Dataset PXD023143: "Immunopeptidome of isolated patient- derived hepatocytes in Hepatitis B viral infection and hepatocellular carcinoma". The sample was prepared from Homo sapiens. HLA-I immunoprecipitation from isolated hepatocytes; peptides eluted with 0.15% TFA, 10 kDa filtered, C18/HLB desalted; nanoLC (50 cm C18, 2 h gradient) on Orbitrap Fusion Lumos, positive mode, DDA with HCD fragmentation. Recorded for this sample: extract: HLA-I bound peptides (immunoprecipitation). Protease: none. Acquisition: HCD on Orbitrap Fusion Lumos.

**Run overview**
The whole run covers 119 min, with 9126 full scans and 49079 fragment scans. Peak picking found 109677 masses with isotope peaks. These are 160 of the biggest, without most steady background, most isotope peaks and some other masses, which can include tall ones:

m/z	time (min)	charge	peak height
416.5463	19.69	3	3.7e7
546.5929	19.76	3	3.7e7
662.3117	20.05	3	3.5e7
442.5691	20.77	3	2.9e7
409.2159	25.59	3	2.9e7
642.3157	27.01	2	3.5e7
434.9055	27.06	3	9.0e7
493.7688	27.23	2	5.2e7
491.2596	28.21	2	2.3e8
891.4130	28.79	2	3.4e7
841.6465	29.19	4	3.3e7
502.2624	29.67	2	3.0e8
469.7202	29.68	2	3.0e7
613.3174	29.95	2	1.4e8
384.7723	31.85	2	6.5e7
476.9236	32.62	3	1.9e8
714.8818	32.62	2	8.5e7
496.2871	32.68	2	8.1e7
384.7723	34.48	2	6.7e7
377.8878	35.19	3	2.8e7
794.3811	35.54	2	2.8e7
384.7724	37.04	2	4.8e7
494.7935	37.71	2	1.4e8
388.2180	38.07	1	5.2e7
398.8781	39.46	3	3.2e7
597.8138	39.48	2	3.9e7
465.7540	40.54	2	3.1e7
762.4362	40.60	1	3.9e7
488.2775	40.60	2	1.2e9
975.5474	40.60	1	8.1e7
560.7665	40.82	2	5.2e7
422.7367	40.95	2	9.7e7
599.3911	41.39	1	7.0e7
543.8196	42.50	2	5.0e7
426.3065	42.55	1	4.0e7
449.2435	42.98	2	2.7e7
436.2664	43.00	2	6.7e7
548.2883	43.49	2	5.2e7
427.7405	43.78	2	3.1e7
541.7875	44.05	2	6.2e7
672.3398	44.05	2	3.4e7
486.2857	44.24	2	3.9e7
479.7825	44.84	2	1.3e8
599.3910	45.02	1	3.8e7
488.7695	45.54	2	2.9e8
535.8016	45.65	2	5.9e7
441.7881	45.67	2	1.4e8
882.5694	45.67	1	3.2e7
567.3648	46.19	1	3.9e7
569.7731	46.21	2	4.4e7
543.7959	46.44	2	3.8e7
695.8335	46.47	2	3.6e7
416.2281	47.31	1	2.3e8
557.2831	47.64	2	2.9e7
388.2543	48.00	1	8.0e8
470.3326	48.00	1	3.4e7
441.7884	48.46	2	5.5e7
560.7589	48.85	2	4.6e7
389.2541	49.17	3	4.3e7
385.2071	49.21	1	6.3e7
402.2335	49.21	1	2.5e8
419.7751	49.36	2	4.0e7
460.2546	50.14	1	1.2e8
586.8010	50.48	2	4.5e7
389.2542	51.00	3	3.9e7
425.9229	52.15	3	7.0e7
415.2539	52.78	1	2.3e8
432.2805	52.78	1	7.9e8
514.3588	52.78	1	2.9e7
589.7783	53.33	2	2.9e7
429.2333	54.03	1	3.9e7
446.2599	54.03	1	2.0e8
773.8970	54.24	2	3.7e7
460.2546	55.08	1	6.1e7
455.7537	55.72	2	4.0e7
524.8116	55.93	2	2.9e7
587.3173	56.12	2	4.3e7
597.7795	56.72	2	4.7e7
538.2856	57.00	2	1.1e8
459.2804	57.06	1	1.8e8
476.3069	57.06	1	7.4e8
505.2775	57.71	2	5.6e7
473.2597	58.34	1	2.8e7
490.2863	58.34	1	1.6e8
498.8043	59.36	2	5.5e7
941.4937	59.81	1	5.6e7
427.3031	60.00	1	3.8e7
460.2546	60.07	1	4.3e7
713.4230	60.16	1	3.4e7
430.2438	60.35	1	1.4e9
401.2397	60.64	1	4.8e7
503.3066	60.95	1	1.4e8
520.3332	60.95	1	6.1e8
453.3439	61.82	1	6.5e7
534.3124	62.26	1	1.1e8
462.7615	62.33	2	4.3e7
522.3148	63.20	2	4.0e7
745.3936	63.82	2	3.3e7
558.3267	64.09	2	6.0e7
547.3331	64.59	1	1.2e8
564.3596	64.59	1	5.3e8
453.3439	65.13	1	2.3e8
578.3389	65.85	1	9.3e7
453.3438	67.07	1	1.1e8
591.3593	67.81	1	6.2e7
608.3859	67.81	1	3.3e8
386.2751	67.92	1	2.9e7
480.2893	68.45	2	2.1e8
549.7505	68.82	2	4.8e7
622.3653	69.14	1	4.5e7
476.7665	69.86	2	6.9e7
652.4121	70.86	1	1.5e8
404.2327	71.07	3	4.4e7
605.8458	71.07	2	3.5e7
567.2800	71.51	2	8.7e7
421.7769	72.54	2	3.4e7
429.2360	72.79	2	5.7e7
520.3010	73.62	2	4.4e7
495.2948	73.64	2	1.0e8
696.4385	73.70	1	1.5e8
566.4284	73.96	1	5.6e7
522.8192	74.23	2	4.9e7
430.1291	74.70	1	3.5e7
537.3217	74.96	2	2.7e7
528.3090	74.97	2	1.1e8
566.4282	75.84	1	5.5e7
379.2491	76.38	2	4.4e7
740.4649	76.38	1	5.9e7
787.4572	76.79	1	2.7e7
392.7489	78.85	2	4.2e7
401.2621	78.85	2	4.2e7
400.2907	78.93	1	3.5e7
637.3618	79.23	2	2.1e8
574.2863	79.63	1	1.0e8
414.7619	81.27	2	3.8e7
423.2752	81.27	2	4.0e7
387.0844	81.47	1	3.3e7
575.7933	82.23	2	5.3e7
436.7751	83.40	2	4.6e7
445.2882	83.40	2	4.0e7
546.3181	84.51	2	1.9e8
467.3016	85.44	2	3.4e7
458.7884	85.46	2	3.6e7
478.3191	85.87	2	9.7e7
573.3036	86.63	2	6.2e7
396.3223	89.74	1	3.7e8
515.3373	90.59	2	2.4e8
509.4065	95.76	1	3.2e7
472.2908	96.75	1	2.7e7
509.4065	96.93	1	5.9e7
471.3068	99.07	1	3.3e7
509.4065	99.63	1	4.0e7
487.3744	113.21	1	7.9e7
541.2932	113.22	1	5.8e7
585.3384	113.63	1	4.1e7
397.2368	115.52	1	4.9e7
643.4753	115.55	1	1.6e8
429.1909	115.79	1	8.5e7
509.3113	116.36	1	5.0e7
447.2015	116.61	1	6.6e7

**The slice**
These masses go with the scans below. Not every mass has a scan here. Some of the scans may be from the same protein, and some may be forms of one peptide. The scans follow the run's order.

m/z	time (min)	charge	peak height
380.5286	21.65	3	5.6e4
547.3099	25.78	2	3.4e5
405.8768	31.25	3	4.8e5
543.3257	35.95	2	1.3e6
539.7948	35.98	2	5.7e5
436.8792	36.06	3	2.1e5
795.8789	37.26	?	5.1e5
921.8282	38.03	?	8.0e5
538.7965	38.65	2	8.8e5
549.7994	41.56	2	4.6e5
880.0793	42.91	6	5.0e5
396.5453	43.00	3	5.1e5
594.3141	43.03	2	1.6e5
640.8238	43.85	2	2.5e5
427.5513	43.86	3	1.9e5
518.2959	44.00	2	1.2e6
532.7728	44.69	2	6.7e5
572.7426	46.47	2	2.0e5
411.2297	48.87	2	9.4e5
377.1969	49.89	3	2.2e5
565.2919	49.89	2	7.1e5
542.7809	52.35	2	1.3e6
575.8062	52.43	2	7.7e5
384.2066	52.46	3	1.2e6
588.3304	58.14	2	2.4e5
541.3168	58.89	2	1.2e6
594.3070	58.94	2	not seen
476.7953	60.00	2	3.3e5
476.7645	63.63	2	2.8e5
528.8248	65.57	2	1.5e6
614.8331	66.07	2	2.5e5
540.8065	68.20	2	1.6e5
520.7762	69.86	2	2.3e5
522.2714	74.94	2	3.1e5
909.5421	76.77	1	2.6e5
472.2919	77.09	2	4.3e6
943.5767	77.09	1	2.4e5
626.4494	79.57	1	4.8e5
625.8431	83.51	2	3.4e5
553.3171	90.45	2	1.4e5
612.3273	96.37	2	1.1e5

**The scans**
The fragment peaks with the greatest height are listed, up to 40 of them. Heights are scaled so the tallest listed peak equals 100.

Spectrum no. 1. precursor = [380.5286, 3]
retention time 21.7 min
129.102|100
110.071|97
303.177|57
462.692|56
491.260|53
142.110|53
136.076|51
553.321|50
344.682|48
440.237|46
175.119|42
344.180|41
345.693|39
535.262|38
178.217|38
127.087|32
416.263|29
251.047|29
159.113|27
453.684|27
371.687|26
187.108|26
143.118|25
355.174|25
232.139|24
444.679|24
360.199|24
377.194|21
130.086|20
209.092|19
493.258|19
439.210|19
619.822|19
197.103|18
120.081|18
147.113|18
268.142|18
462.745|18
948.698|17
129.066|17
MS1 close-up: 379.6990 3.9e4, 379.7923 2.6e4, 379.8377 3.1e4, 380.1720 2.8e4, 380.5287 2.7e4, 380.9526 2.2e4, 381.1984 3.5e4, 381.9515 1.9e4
Call: NTAYHLHQR (99%)
Source protein: Erbin (ERBIN, Q96RT1)
Ions assigned: 175.12 is y1; 303.18 is y2; 440.24 is y3; 553.32 is y4; 345.69 is y5²⁺; 462.75 is y7²⁺; 110.07 is immonium H; 136.08 is immonium Y

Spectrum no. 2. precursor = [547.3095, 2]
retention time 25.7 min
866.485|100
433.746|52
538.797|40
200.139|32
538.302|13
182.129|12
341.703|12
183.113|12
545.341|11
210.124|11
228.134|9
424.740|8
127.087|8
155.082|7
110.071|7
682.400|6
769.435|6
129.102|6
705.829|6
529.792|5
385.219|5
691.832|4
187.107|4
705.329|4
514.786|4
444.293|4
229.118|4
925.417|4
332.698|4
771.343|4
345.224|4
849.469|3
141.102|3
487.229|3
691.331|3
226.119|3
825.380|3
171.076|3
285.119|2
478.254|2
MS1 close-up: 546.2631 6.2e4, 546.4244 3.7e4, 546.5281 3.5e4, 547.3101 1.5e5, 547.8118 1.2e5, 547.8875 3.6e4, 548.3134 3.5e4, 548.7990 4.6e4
Call: QVPSHTVVAR (99%)
Source protein: Serotransferrin (TF, P02787)
Ions assigned: 345.22 is y3; 444.29 is y4; 545.34 is y5; 682.40 is y6; 341.70 is y6²⁺; 769.44 is y7; 385.22 is y7²⁺; 866.49 is y8; 433.75 is y8²⁺; 228.13 is b2; 332.70 is y6-H2O²⁺; 210.12 is b2-H2O; 200.14 is a2; 538.30 is precursor-H2O²⁺; 538.80 is precursor-NH3²⁺; 110.07 is immonium H

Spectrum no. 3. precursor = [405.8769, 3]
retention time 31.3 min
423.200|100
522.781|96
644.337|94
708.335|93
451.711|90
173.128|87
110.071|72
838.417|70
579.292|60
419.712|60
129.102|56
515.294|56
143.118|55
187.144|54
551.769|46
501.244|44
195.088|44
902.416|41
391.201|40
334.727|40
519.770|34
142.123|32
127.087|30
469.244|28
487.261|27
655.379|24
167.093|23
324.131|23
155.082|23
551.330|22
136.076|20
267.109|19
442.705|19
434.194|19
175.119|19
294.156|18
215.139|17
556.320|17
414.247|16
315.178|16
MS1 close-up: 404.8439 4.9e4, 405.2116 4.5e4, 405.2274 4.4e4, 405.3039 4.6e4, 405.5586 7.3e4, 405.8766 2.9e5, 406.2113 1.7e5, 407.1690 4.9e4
Call: ITVGHETVM(+15.99)GR (99%)
Source protein: Selenocysteine-specific elongation factor (EEFSEC, P57772)
Ions assigned: 175.12 is y1; 579.29 is y5; 708.34 is y6; 423.20 is y7²⁺; 902.42 is y8; 451.71 is y8²⁺; 501.24 is y9²⁺; 551.77 is y10²⁺; 215.14 is b2; 315.18 is y3-CH4SO; 414.25 is y4-CH4SO; 515.29 is y5-CH4SO; 644.34 is y6-CH4SO; 391.20 is y7-CH4SO²⁺; 838.42 is y8-CH4SO; 419.71 is y8-CH4SO²⁺; 442.71 is y8-H2O²⁺; 469.24 is y9-CH4SO²⁺; 519.77 is y10-CH4SO²⁺; 187.14 is a2; 294.16 is int. VGH; 324.13 is int. GHE; 110.07 is immonium H

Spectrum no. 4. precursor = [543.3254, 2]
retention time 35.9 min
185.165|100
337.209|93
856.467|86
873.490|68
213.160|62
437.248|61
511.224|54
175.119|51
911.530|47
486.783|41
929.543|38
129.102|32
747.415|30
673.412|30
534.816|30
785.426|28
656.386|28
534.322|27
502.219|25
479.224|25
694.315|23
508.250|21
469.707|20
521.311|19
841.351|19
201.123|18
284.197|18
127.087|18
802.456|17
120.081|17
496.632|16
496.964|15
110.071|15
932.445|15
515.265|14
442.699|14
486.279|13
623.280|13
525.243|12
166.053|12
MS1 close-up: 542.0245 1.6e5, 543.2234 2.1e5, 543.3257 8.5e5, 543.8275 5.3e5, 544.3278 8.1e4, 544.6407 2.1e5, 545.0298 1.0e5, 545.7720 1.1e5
Call: LVAEGLATRR (99%)
Source protein: Staphylococcal nuclease domain-containing protein 1 (SND1, Q7KZF4)
Ions assigned: 175.12 is y1; 673.41 is y6; 337.21 is y6²⁺; 802.46 is y7; 873.49 is y8; 437.25 is y8²⁺; 486.78 is y9²⁺; 213.16 is b2; 284.20 is b3; 911.53 is b9; 486.28 is y4-NH3; 656.39 is y6-NH3; 785.43 is y7-NH3; 856.47 is y8-NH3; 185.17 is a2; 534.32 is precursor-H2O²⁺; 534.82 is precursor-NH3²⁺

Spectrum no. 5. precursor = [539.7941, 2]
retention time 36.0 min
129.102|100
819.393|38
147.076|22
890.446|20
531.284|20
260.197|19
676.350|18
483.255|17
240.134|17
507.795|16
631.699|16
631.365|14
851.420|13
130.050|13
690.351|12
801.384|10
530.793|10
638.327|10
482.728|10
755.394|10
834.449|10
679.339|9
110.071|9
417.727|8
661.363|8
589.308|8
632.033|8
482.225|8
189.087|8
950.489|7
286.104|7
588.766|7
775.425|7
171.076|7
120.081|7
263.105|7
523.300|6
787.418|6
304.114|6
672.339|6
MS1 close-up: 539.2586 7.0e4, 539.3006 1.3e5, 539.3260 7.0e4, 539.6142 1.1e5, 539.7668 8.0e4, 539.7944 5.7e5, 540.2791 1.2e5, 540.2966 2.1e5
Call: KVM(+15.99)DVTEKL (99%)
Source protein: Filamin-A-interacting protein 1 (FILIP1, Q7Z7B0)
Ions assigned: 260.20 is y2; 851.42 is y7; 950.49 is y8; 589.31 is b5; 690.35 is b6; 819.39 is b7; 787.42 is y7-CH4SO; 672.34 is b6-H2O; 755.39 is b7-CH4SO; 801.38 is b7-H2O; 507.80 is precursor-CH4SO²⁺; 530.79 is precursor-H2O²⁺; 531.28 is precursor-NH3²⁺

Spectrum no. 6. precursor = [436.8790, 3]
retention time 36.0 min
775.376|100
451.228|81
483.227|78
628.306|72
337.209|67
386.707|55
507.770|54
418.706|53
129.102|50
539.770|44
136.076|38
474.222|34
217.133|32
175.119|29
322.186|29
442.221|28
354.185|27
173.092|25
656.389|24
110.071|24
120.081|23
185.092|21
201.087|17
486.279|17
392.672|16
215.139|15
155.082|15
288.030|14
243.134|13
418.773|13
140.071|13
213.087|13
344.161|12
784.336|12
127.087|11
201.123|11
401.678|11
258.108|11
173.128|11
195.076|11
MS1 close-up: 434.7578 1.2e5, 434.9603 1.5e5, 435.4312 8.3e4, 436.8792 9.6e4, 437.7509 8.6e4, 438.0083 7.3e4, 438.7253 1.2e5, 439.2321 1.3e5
Call: ETLEEAAM(+15.99)RSR (98%)
Source protein: Kinesin light chain 1 (KLC1, Q07866)
Ions assigned: 175.12 is y1; 354.19 is y6²⁺; 418.71 is y7²⁺; 483.23 is y8²⁺; 539.77 is y9²⁺; 322.19 is y6-CH4SO²⁺; 386.71 is y7-CH4SO²⁺; 451.23 is y8-CH4SO²⁺; 474.22 is y8-H2O²⁺; 507.77 is y9-CH4SO²⁺; 213.09 is b2-H2O

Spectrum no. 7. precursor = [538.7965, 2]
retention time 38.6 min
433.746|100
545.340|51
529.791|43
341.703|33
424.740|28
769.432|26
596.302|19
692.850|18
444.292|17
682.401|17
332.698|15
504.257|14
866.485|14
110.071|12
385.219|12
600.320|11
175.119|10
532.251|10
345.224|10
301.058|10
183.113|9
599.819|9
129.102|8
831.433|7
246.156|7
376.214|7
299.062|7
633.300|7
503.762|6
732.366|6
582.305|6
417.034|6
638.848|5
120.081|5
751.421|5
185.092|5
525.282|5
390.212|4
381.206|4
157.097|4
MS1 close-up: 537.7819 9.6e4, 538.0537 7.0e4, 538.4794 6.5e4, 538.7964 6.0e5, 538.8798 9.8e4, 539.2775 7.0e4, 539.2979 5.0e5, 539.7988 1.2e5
Relative to scan 2, the neutral mass is about 17.03 Da lighter. Recurring here: that scan's y4, y5, y6, y6²⁺, y7, y7²⁺, y8 and y8²⁺.
Call: (-17.03)-QVPSHTVVAR (99%)
Source protein: Serotransferrin (TF, P02787)
Ions assigned: 175.12 is y1; 246.16 is y2; 345.22 is y3; 444.29 is y4; 545.34 is y5; 682.40 is y6; 341.70 is y6²⁺; 769.43 is y7; 385.22 is y7²⁺; 866.49 is y8; 433.75 is y8²⁺; 532.25 is b5; 633.30 is b6; 732.37 is b7; 831.43 is b8; 332.70 is y6-H2O²⁺; 751.42 is y7-H2O; 376.21 is y7-H2O²⁺; 424.74 is y8-H2O²⁺; 183.11 is a2; 504.26 is a5; 529.79 is precursor-H2O²⁺; 157.10 is int. PS-CO; 185.09 is int. PS; 110.07 is immonium H

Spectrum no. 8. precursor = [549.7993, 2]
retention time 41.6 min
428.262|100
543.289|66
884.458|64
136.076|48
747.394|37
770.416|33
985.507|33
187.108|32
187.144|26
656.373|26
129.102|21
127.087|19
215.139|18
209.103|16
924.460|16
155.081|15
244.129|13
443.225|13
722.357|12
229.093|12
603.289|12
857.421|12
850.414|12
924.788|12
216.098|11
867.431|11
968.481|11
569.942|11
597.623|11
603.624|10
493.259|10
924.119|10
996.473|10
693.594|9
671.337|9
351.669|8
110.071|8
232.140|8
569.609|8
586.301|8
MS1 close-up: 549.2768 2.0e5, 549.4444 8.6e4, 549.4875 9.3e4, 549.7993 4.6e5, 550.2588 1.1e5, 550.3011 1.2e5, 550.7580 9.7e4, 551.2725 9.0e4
Call: ITNNIDPVGR (99%)
Source protein: Guanine nucleotide-binding protein G(I)/G(S)/G(T) subunit beta-1 (GNB1, P62873)
Ions assigned: 232.14 is y2; 428.26 is y4; 543.29 is y5; 656.37 is y6; 770.42 is y7; 884.46 is y8; 985.51 is y9; 493.26 is y9²⁺; 215.14 is b2; 443.23 is b4; 671.34 is b6; 867.43 is y8-NH3; 968.48 is y9-NH3; 187.14 is a2; 216.10 is int. TN; 229.09 is int. NN

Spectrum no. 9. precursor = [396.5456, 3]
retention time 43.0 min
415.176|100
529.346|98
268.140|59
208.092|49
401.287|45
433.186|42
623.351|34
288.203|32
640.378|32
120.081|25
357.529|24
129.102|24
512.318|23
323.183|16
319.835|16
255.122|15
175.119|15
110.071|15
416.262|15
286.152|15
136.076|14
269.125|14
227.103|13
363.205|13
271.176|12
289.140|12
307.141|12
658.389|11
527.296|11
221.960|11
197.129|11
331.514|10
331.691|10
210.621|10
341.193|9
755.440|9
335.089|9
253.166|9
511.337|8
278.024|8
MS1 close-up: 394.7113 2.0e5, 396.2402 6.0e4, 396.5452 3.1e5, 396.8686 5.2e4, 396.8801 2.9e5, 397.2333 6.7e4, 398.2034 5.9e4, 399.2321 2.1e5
Call: ERM(+15.99)PEQIRL (99%)
Source protein: CCR4-NOT transcription complex subunit 1 (CNOT1, A5YKK6)
Ions assigned: 288.20 is y2; 401.29 is y3; 529.35 is y4; 658.39 is y5; 755.44 is y6; 286.15 is b2; 433.19 is b3; 271.18 is y2-NH3; 511.34 is y4-H2O; 512.32 is y4-NH3; 640.38 is y5-H2O; 268.14 is b2-H2O; 269.13 is b2-NH3; 415.18 is b3-H2O; 208.09 is b3-H2O²⁺; 227.10 is int. PE; 527.30 is int. EQIR

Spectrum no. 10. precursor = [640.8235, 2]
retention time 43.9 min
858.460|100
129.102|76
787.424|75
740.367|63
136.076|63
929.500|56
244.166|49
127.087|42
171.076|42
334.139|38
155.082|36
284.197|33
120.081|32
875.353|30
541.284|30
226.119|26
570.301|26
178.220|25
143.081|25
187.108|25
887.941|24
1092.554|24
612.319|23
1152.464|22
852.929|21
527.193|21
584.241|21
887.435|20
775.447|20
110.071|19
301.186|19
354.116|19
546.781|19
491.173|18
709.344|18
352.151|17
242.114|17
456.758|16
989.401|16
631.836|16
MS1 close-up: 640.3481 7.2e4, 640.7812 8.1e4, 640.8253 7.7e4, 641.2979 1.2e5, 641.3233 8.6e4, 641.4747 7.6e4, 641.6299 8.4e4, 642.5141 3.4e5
Call: STYAAFVQTHR (99%)
Source protein: HLA class II histocompatibility antigen, DP alpha 1 chain (HLA-DPA1, P20036)
Ions assigned: 541.28 is y4; 787.42 is y6; 858.46 is y7; 929.50 is y8; 1092.55 is y9; 546.78 is y9²⁺; 352.15 is b3; 740.37 is b7; 171.08 is b2-H2O; 334.14 is b3-H2O; 143.08 is int. AA; 110.07 is immonium H; 120.08 is immonium F; 136.08 is immonium Y

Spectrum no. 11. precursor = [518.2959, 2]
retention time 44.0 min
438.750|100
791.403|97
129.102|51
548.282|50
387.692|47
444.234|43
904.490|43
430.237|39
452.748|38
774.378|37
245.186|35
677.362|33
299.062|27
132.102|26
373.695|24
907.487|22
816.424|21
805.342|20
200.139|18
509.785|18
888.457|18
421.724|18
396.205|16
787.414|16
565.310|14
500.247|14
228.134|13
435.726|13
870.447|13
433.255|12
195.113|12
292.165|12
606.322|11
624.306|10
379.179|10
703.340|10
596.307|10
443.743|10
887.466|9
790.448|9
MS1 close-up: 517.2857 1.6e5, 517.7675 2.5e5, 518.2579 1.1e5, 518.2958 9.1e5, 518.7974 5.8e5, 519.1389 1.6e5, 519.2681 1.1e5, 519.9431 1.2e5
Call: KYKDAANLL (99%)
Source protein: Kinesin light chain 1 (KLC1, Q07866)
Ions assigned: 132.10 is y1; 245.19 is y2; 907.49 is y8; 292.17 is b2; 606.32 is b5; 677.36 is b6; 791.40 is b7; 396.21 is b7²⁺; 904.49 is b8; 452.75 is b8²⁺; 774.38 is b7-NH3; 387.69 is b7-NH3²⁺; 887.47 is b8-NH3; 443.74 is b8-H2O²⁺; 444.23 is b8-NH3²⁺; 509.79 is precursor-NH3²⁺; 200.14 is int. NL-CO; 228.13 is int. NL

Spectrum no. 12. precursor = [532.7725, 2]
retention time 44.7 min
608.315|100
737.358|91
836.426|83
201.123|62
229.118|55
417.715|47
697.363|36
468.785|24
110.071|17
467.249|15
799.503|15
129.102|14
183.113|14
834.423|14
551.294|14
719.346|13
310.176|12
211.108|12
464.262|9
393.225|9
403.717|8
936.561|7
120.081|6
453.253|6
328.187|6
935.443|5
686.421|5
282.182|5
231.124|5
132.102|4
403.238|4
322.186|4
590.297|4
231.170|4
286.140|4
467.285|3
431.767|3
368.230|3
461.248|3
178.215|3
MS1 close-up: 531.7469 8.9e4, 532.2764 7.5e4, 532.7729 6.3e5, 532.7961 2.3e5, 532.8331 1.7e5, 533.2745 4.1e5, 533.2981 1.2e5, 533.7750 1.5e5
Call: EVVEGSAARF (99%)
Source protein: Myosin light chain kinase, smooth muscle (MYLK, Q15746)
Ions assigned: 322.19 is y2; 393.23 is y3; 464.26 is y4; 551.29 is y5; 608.32 is y6; 737.36 is y7; 836.43 is y8; 229.12 is b2; 328.19 is b3; 719.35 is y7-H2O; 211.11 is b2-H2O; 310.18 is b3-H2O; 201.12 is a2; 286.14 is int. VEG; 120.08 is immonium F

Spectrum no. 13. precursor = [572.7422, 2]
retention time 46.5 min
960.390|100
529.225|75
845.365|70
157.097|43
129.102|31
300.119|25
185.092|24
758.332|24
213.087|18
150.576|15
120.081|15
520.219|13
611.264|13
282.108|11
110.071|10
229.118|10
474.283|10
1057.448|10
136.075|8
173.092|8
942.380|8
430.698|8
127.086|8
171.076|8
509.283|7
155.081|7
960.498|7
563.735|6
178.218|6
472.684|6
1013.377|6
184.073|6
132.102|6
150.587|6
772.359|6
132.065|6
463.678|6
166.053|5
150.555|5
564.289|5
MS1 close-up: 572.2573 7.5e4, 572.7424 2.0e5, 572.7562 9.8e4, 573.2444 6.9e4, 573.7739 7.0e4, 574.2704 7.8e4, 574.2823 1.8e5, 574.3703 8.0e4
Call: not identified

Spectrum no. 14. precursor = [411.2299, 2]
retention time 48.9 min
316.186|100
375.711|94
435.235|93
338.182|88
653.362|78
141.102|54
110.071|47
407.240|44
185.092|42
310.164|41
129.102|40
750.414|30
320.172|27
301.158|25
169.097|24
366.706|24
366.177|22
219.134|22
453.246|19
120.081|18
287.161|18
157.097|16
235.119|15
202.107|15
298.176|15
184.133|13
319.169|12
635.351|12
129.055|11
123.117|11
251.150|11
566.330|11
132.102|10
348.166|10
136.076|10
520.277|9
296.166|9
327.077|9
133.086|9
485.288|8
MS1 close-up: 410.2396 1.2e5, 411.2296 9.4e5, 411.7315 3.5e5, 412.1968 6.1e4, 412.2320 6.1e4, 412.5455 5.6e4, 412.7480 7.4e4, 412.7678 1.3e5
Call: APSLHPSL (99%)
Source protein: Retinoic acid receptor RXR-alpha (RXRA, P19793)
Ions assigned: 132.10 is y1; 219.13 is y2; 316.19 is y3; 453.25 is y4; 566.33 is y5; 653.36 is y6; 750.41 is y7; 375.71 is y7²⁺; 169.10 is b2; 298.18 is y3-H2O; 435.24 is y4-H2O; 635.35 is y6-H2O; 366.71 is y7-H2O²⁺; 141.10 is a2; 157.10 is int. PS-CO; 185.09 is int. PS; 235.12 is int. HP; 251.15 is int. LH; 320.17 is int. SLH-H2O; 338.18 is int. SLH; 110.07 is immonium H

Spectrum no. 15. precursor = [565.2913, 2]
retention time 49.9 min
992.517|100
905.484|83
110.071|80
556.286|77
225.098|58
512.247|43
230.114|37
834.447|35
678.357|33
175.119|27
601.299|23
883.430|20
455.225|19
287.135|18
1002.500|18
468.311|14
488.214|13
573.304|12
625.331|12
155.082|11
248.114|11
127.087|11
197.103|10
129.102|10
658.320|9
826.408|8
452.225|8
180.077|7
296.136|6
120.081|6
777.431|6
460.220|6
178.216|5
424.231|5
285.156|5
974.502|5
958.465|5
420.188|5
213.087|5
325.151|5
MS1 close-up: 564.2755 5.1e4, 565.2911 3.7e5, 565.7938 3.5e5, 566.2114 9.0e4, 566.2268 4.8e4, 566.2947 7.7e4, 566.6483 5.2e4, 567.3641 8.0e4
Call: HSAGVGAIFDR (99%)
Source protein: Retinoic acid receptor RXR-alpha (RXRA, P19793) (or a close relative)
Ions assigned: 175.12 is y1; 678.36 is y6; 777.43 is y7; 834.45 is y8; 905.48 is y9; 992.52 is y10; 225.10 is b2; 296.14 is b3; 452.23 is b5; 420.19 is y3-NH3; 974.50 is y10-H2O; 197.10 is a2; 424.23 is a5; 556.29 is precursor-H2O²⁺; 285.16 is int. AGVG; 110.07 is immonium H; 120.08 is immonium F

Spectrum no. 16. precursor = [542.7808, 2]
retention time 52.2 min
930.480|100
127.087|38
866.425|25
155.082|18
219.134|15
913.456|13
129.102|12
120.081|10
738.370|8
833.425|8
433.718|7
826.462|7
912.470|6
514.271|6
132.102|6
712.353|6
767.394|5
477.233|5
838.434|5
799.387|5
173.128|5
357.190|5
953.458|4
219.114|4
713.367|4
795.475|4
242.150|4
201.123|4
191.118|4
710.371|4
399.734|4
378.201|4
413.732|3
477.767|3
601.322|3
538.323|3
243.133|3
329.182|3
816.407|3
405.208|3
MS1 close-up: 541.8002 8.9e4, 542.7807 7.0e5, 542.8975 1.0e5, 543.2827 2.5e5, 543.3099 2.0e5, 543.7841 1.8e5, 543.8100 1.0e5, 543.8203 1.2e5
Call: GPPSRGWQSL (99%)
Source protein: Hydroxyproline dehydrogenase (PRODH2, Q9UF12)
Ions assigned: 132.10 is y1; 219.13 is y2; 833.43 is y7; 930.48 is y8; 514.27 is y9²⁺; 155.08 is b2; 738.37 is b7; 866.43 is b8; 433.72 is b8²⁺; 953.46 is b9; 477.23 is b9²⁺; 201.12 is y2-H2O; 329.18 is y3-H2O; 816.41 is y7-NH3; 912.47 is y8-H2O; 913.46 is y8-NH3; 127.09 is a2; 710.37 is a7; 838.43 is a8; 712.35 is int. PSRGWQ

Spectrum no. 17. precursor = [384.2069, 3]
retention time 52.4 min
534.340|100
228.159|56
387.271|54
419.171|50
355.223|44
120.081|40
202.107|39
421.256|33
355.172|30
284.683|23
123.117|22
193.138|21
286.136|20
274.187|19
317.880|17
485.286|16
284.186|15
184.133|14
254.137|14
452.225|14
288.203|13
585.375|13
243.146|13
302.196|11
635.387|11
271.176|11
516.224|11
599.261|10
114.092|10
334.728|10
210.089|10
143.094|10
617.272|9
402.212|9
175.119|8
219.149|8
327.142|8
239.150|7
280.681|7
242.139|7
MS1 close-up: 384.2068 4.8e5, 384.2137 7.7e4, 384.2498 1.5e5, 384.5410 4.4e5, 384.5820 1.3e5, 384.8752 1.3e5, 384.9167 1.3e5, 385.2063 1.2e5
Call: M(+15.99)RDPTFVRL (99%)
Source protein: Probable ATP-dependent RNA helicase DDX20 (DDX20, Q9UHI6)
Ions assigned: 288.20 is y2; 387.27 is y3; 534.34 is y4; 635.39 is y5; 419.17 is b3; 210.09 is b3²⁺; 516.22 is b4; 617.27 is b5; 114.09 is y1-H2O; 271.18 is y2-NH3; 286.14 is b2-H2O; 355.17 is b3-CH4SO; 452.23 is b4-CH4SO; 599.26 is b5-H2O; 120.08 is immonium F

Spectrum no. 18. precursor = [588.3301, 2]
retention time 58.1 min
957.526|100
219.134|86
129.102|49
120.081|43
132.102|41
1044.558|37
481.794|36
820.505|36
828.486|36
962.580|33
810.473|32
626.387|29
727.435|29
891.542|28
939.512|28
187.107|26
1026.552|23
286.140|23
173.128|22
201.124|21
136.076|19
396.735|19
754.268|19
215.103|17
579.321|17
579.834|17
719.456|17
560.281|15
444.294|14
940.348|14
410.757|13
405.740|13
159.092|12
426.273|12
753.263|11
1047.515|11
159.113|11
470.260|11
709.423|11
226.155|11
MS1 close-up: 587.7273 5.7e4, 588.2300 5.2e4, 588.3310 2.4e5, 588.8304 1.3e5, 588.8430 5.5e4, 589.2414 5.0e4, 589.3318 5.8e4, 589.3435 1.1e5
Call: KPSISITTESL (99%)
Source protein: Apoptotic chromatin condensation inducer in the nucleus (ACIN1, Q9UKV3)
Ions assigned: 132.10 is y1; 219.13 is y2; 226.16 is b2; 426.27 is b4; 626.39 is b6; 727.44 is b7; 828.49 is b8; 957.53 is b9; 1044.56 is b10; 201.12 is y2-H2O; 709.42 is b7-H2O; 810.47 is b8-H2O; 405.74 is b8-H2O²⁺; 939.51 is b9-H2O; 470.26 is b9-H2O²⁺; 1026.55 is b10-H2O; 579.32 is precursor-H2O²⁺

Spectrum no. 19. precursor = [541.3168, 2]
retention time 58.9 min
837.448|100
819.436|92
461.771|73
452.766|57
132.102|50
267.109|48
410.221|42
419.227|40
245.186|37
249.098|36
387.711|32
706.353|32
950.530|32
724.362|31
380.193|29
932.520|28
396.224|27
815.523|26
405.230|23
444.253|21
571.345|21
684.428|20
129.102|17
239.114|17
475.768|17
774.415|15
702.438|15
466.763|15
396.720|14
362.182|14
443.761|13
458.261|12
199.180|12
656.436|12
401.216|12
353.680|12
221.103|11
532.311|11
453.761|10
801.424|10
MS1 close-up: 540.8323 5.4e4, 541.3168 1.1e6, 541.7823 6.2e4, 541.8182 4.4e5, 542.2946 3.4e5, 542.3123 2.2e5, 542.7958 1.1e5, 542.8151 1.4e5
Call: EHLKTDLLL (99%)
Source protein: Myosin-9 (MYH9, P35579)
Ions assigned: 132.10 is y1; 245.19 is y2; 702.44 is y6; 815.52 is y7; 267.11 is b2; 380.19 is b3; 724.36 is b6; 837.45 is b7; 419.23 is b7²⁺; 950.53 is b8; 475.77 is b8²⁺; 684.43 is y6-H2O; 249.10 is b2-H2O; 362.18 is b3-H2O; 706.35 is b6-H2O; 353.68 is b6-H2O²⁺; 819.44 is b7-H2O; 410.22 is b7-H2O²⁺; 932.52 is b8-H2O; 466.76 is b8-H2O²⁺; 239.11 is a2; 532.31 is precursor-H2O²⁺; 458.26 is int. LKTD

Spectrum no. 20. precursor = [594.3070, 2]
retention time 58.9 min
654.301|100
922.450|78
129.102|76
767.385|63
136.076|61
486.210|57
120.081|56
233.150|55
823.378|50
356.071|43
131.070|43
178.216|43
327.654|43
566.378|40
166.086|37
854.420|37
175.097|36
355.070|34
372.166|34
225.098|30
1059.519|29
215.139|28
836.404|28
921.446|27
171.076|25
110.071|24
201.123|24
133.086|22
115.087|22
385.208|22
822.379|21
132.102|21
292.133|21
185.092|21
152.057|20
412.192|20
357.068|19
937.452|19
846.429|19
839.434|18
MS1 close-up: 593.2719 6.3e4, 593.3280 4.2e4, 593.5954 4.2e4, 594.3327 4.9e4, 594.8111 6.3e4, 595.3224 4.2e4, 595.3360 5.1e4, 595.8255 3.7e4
Call: SHFNPAISTTL (99%)
Source protein: Membrane-spanning 4-domains subfamily A member 7 (MS4A7, Q9GZW8)
Ions assigned: 132.10 is y1; 233.15 is y2; 225.10 is b2; 372.17 is b3; 486.21 is b4; 292.13 is b5²⁺; 654.30 is b6; 327.65 is b6²⁺; 767.39 is b7; 854.42 is b8; 215.14 is y2-H2O; 836.40 is b8-H2O; 937.45 is b9-H2O; 201.12 is int. IS; 110.07 is immonium H; 120.08 is immonium F

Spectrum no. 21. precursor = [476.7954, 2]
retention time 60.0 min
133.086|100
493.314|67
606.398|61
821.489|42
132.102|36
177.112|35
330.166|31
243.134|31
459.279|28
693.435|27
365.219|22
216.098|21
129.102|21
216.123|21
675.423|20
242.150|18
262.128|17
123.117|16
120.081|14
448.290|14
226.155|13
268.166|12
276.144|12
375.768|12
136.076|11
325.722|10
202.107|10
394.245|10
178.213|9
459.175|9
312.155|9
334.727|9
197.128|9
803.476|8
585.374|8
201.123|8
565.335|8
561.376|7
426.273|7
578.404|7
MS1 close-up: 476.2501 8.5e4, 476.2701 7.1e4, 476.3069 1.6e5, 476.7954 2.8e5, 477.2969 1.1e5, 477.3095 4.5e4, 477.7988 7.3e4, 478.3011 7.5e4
Call: KPPAVLSQL (99%)
Source protein: Integrator complex subunit 5 (INTS5, Q6P9B9)
Ions assigned: 132.10 is y1; 226.16 is b2; 394.25 is b4; 493.31 is b5; 606.40 is b6; 693.44 is b7; 821.49 is b8; 242.15 is y2-H2O; 243.13 is y2-NH3; 330.17 is y3-NH3; 675.42 is b7-H2O; 803.48 is b8-H2O; 578.40 is a6; 201.12 is int. LS; 216.10 is int. SQ; 268.17 is int. PAV; 365.22 is int. PPAV; 565.34 is int. PPAVLS

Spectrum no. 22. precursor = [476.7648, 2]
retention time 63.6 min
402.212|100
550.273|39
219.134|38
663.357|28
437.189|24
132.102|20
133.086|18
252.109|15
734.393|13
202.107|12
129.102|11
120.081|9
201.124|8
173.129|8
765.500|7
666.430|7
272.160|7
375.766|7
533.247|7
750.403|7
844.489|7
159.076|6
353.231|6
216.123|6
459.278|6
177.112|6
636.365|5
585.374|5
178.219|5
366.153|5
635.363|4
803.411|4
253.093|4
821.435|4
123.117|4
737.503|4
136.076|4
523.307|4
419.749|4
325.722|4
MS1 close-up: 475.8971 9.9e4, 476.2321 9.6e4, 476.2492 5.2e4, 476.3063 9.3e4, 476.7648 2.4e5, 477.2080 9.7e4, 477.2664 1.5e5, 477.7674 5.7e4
Call: NHNALLASL (99%)
Source protein: Attractin (ATRN, O75882)
Ions assigned: 132.10 is y1; 219.13 is y2; 252.11 is b2; 366.15 is b3; 437.19 is b4; 550.27 is b5; 663.36 is b6; 734.39 is b7; 201.12 is y2-H2O; 272.16 is y3-H2O; 533.25 is b5-NH3; 803.41 is b8-H2O; 402.21 is b8-H2O²⁺; 635.36 is a6; 159.08 is int. AS

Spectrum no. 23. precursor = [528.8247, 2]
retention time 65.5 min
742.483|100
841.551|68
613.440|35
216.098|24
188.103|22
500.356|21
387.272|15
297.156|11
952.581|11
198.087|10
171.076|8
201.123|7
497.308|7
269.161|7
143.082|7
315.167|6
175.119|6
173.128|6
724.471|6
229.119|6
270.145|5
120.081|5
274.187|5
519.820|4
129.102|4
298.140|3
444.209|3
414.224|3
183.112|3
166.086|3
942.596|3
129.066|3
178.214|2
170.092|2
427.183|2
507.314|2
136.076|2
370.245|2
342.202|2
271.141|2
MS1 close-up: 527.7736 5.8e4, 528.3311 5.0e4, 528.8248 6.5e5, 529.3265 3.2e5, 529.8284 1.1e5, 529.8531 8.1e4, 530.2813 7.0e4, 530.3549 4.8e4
Call: NTVELIIVR (99%)
Source protein: Erbin (ERBIN, Q96RT1)
Ions assigned: 175.12 is y1; 274.19 is y2; 387.27 is y3; 500.36 is y4; 613.44 is y5; 742.48 is y6; 841.55 is y7; 942.60 is y8; 216.10 is b2; 315.17 is b3; 444.21 is b4; 370.25 is y3-NH3; 724.47 is y6-H2O; 198.09 is b2-H2O; 297.16 is b3-H2O; 298.14 is b3-NH3; 427.18 is b4-NH3; 188.10 is a2; 519.82 is precursor-H2O²⁺; 173.13 is int. TV-CO; 183.11 is int. TV-H2O; 201.12 is int. TV; 229.12 is int. VE; 342.20 is int. VEL

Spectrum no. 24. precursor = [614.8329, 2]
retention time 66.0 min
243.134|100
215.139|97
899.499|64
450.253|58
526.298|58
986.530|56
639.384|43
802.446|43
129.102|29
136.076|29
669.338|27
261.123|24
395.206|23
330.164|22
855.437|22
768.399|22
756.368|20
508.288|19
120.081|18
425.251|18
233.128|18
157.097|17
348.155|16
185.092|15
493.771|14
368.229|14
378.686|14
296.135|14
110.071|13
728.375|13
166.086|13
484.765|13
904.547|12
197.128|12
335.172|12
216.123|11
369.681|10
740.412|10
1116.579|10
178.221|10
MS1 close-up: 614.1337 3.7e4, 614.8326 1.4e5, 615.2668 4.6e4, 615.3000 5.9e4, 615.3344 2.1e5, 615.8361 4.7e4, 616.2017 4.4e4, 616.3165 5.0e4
Call: LESPYITGHVL (99%)
Source protein: 3-oxoacyl-[acyl-carrier-protein] reductase (CBR4, Q8N4T8)
Ions assigned: 368.23 is y3; 425.25 is y4; 526.30 is y5; 639.38 is y6; 802.45 is y7; 899.50 is y8; 450.25 is y8²⁺; 986.53 is y9; 493.77 is y9²⁺; 243.13 is b2; 330.16 is b3; 508.29 is y5-H2O; 484.77 is y9-H2O²⁺; 215.14 is a2; 157.10 is int. SP-CO; 185.09 is int. SP; 233.13 is int. PY-CO; 261.12 is int. PY; 296.14 is int. TGH; 348.16 is int. SPY; 395.21 is int. TGHV; 669.34 is int. PYITGH; 110.07 is immonium H; 136.08 is immonium Y

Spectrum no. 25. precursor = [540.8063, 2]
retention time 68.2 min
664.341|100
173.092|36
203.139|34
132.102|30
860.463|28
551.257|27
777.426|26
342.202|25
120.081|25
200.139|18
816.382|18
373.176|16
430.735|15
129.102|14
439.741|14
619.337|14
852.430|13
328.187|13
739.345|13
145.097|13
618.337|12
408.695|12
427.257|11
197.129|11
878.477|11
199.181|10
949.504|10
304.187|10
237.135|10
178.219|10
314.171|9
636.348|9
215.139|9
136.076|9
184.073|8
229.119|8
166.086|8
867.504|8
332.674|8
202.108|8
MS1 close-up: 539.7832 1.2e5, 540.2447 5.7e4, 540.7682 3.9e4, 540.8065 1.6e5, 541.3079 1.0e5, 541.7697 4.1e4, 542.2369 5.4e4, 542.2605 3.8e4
Call: VHAENLITAL (99%)
Source protein: Ectopic P granules protein 5 homolog (EPG5, Q9HCE0)
Ions assigned: 132.10 is y1; 203.14 is y2; 304.19 is y3; 237.14 is b2; 551.26 is b5; 664.34 is b6; 332.67 is b6²⁺; 777.43 is b7; 878.48 is b8; 439.74 is b8²⁺; 949.50 is b9; 860.46 is b8-H2O; 430.74 is b8-H2O²⁺; 636.35 is a6; 145.10 is int. TA-CO; 173.09 is int. TA; 197.13 is int. IT-H2O; 215.14 is int. IT

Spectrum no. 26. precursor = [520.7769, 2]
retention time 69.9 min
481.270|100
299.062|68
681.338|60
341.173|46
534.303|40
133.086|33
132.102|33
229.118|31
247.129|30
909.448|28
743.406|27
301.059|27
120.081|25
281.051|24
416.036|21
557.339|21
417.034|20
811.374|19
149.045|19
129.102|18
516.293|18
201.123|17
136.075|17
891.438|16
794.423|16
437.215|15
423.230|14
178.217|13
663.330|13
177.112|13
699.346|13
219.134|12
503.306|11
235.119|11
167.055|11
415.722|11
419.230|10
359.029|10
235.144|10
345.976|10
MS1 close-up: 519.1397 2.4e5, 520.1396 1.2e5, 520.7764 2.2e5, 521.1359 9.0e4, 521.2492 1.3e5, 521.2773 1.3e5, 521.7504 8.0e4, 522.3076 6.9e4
Call: HPLSVM(+15.99)LDL (99%)
Source protein: THO complex subunit 5 (THOC5, Q13769)
Ions assigned: 132.10 is y1; 247.13 is y2; 235.12 is b2; 534.30 is b5; 681.34 is b6; 341.17 is b6²⁺; 794.42 is b7; 909.45 is b8; 229.12 is y2-H2O; 516.29 is b5-H2O; 663.33 is b6-H2O; 891.44 is b8-H2O

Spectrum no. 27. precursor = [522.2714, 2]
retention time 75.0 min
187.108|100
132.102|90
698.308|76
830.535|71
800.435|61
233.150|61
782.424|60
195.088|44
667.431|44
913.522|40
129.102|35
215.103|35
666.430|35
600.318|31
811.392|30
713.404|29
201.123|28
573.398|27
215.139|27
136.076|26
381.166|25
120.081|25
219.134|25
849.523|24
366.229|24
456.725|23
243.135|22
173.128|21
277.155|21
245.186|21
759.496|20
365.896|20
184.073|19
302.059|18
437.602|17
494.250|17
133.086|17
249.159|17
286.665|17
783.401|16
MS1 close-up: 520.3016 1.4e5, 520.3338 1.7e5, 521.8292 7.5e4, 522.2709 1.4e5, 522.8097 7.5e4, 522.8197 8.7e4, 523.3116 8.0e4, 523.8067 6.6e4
Call: GHWLGM(+15.99)ITL (99%)
Source protein: CCR4-NOT transcription complex subunit 1 (CNOT1, A5YKK6)
Ions assigned: 132.10 is y1; 233.15 is y2; 195.09 is b2; 381.17 is b3; 494.25 is b4; 698.31 is b6; 811.39 is b7; 456.73 is b8²⁺; 215.14 is y2-H2O; 783.40 is a7

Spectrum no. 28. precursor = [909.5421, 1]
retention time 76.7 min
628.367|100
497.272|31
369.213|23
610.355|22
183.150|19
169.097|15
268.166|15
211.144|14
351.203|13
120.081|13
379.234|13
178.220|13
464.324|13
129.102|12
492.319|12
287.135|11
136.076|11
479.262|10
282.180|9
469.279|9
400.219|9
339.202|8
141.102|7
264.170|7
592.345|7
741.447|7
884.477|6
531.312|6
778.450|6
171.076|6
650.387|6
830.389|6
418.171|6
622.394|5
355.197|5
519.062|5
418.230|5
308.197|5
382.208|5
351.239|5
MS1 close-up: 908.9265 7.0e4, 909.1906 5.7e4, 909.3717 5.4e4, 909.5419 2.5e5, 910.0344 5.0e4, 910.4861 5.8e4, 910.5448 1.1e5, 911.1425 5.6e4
Call: LPAPLGTIGA (70%) or APLPLGTGAL (15%)
Ions assigned (top candidate): 418.23 is y5; 531.31 is y6; 628.37 is y7; 211.14 is b2; 282.18 is b3; 379.23 is b4; 492.32 is b5; 650.39 is b7; 400.22 is y5-H2O; 610.36 is y7-H2O; 778.45 is y9-H2O; 183.15 is a2; 351.24 is a4; 464.32 is a5; 622.39 is a7; 141.10 is int. PA-CO; 169.10 is int. PA; 268.17 is int. PLG; 339.20 is int. APLG; 369.21 is int. PLGT

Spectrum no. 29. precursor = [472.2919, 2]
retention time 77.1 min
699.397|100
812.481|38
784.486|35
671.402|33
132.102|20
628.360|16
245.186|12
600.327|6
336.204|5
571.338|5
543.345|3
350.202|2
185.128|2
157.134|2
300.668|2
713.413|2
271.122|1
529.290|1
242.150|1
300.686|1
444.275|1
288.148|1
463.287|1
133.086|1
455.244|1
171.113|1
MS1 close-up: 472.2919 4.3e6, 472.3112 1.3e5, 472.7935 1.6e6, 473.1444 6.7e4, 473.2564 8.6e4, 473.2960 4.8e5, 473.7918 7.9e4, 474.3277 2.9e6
Call: MRLAVGALL (99%)
Source protein: Serotransferrin (TF, P02787)
Ions assigned: 132.10 is y1; 245.19 is y2; 543.35 is y6; 288.15 is b2; 571.34 is b5; 628.36 is b6; 699.40 is b7; 350.20 is b7²⁺; 812.48 is b8; 271.12 is b2-NH3; 455.24 is b4-NH3; 671.40 is a7; 784.49 is a8; 463.29 is precursor-H2O²⁺; 157.13 is int. LA-CO; 171.11 is int. AV; 185.13 is int. LA; 242.15 is int. GAL

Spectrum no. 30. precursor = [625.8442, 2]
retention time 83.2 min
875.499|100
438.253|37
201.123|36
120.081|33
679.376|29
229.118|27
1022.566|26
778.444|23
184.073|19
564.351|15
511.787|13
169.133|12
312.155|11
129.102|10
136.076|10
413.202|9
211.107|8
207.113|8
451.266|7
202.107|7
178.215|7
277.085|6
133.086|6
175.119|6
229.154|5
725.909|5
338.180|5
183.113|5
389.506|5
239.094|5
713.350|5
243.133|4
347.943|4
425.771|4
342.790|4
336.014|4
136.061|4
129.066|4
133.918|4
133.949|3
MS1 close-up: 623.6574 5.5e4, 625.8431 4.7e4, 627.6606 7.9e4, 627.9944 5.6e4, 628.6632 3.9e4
Call: EVFPVDLIYR (99%)
Source protein: CCR4-NOT transcription complex subunit 1 (CNOT1, A5YKK6)
Ions assigned: 175.12 is y1; 338.18 is y2; 451.27 is y3; 564.35 is y4; 679.38 is y5; 778.44 is y6; 875.50 is y7; 438.25 is y7²⁺; 1022.57 is y8; 511.79 is y8²⁺; 229.12 is b2; 211.11 is b2-H2O; 201.12 is a2; 312.16 is int. PVD; 120.08 is immonium F; 136.08 is immonium Y

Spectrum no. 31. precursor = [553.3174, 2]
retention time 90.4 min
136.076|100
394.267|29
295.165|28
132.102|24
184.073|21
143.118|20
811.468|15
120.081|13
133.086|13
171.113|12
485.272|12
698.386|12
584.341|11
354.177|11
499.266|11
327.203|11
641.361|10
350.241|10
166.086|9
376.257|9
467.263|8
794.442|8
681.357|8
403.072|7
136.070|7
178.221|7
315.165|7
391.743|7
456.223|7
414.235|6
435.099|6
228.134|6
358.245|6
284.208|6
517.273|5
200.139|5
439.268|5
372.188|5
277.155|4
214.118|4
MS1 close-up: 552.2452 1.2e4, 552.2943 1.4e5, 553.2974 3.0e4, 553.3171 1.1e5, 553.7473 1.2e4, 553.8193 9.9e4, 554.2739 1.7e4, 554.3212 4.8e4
Call: AVNSLVNLYL (99%)
Source protein: Ferritin light chain (FTL, P02792)
Ions assigned: 132.10 is y1; 295.17 is y2; 171.11 is b2; 372.19 is b4; 485.27 is b5; 584.34 is b6; 698.39 is b7; 811.47 is b8; 277.16 is y2-H2O; 354.18 is b4-H2O; 467.26 is b5-H2O; 681.36 is b7-NH3; 794.44 is b8-NH3; 143.12 is a2; 200.14 is int. NL-CO; 214.12 is int. VN; 228.13 is int. NL; 315.17 is int. NSL; 327.20 is int. LVN; 414.24 is int. VNSL; 136.08 is immonium Y

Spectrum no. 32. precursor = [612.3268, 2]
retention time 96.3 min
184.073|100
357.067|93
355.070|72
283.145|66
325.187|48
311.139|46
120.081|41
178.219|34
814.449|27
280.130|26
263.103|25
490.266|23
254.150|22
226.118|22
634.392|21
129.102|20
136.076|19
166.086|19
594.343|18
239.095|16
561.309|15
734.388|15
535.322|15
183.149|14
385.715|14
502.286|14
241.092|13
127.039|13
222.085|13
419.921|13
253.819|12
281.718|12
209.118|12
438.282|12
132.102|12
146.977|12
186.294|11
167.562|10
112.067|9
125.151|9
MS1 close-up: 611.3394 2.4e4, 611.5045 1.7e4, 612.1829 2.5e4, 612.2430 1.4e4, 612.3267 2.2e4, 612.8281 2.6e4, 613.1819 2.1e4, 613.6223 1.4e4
Call: FYVPGVAPINF (99%)
Source protein: Transmembrane 9 superfamily member 4 (TM9SF4, Q92544)
Ions assigned: 166.09 is y1; 280.13 is y2; 490.27 is y4; 561.31 is y5; 814.45 is y8; 311.14 is b2; 734.39 is b7; 263.10 is y2-NH3; 283.15 is a2; 254.15 is int. VPG; 325.19 is int. PIN; 535.32 is int. PGVAPI; 120.08 is immonium F; 136.08 is immonium Y

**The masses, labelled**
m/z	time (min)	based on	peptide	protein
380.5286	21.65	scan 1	NTAYHLHQR	ERBIN
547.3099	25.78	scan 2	QVPSHTVVAR	TF
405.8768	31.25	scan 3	ITVGHETVM(+15.99)GR	EEFSEC
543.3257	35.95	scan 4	LVAEGLATRR	SND1
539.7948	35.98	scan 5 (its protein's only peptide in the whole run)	KVM(+15.99)DVTEKL	FILIP1 (rests on one peptide)
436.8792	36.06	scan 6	ETLEEAAM(+15.99)RSR	KLC1
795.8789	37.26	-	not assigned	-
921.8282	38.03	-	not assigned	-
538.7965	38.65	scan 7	(-17.03)-QVPSHTVVAR	TF
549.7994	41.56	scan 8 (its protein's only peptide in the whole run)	ITNNIDPVGR	GNB1 (rests on one peptide)
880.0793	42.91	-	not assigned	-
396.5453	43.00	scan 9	ERM(+15.99)PEQIRL	CNOT1
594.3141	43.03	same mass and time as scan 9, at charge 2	ERM(+15.99)PEQIRL	CNOT1
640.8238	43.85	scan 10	STYAAFVQTHR	HLA-DPA1
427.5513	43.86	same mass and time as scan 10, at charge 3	STYAAFVQTHR	HLA-DPA1
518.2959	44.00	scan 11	KYKDAANLL	KLC1
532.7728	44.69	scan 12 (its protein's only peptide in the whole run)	EVVEGSAARF	MYLK (rests on one peptide)
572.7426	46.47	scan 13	not assigned	-
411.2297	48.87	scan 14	APSLHPSL	RXRA
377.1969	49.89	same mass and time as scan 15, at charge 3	HSAGVGAIFDR	RXRA (or a close relative)
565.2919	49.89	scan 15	HSAGVGAIFDR	RXRA (or a close relative)
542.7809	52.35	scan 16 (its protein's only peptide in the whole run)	GPPSRGWQSL	PRODH2 (rests on one peptide)
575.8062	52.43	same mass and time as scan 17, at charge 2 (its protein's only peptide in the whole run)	M(+15.99)RDPTFVRL	DDX20 (rests on one peptide)
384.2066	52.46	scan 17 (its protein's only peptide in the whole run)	M(+15.99)RDPTFVRL	DDX20 (rests on one peptide)
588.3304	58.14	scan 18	KPSISITTESL	ACIN1
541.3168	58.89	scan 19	EHLKTDLLL	MYH9
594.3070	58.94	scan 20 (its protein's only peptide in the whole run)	SHFNPAISTTL	MS4A7 (rests on one peptide)
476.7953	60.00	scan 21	KPPAVLSQL	INTS5
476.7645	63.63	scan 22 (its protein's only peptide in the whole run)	NHNALLASL	ATRN (rests on one peptide)
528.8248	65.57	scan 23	NTVELIIVR	ERBIN
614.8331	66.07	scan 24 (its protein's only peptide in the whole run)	LESPYITGHVL	CBR4 (rests on one peptide)
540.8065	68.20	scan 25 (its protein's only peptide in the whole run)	VHAENLITAL	EPG5 (rests on one peptide)
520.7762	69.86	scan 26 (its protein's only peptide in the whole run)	HPLSVM(+15.99)LDL	THOC5 (rests on one peptide)
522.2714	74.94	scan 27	GHWLGM(+15.99)ITL	CNOT1
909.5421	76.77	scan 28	LPAPLGTIGA (uncertain)	-
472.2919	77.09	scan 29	MRLAVGALL	TF
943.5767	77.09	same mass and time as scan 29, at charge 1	MRLAVGALL	TF
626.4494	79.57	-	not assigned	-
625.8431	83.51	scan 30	EVFPVDLIYR	CNOT1
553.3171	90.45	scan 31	AVNSLVNLYL	FTL
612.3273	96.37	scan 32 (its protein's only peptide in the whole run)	FYVPGVAPINF	TM9SF4 (rests on one peptide)

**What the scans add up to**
- Scans 1 and 23: 2 peptides of Erbin (ERBIN, Q96RT1). These scans cover residues 1039-1047 and 1400-1408 of its 1412 residues.
- Scans 2, 7 and 29: 2 peptides of Serotransferrin (TF, P02787). These scans cover residues 1-9 and 264-273 of its 698 residues.
- Scans 6 and 11: 2 peptides of Kinesin light chain 1 (KLC1, Q07866). These scans cover residues 270-278 and 484-494 of its 573 residues.
- Scans 9, 27 and 30: 3 peptides of CCR4-NOT transcription complex subunit 1 (CNOT1, A5YKK6). These scans cover residues 388-397, 1196-1204 and 1551-1559 of its 2376 residues.
- Scans 14 and 15: 2 peptides of Retinoic acid receptor RXR-alpha (RXRA, P19793). These scans cover residues 30-37 and 338-348 of its 462 residues. 1 of the peptides could also come from a close relative.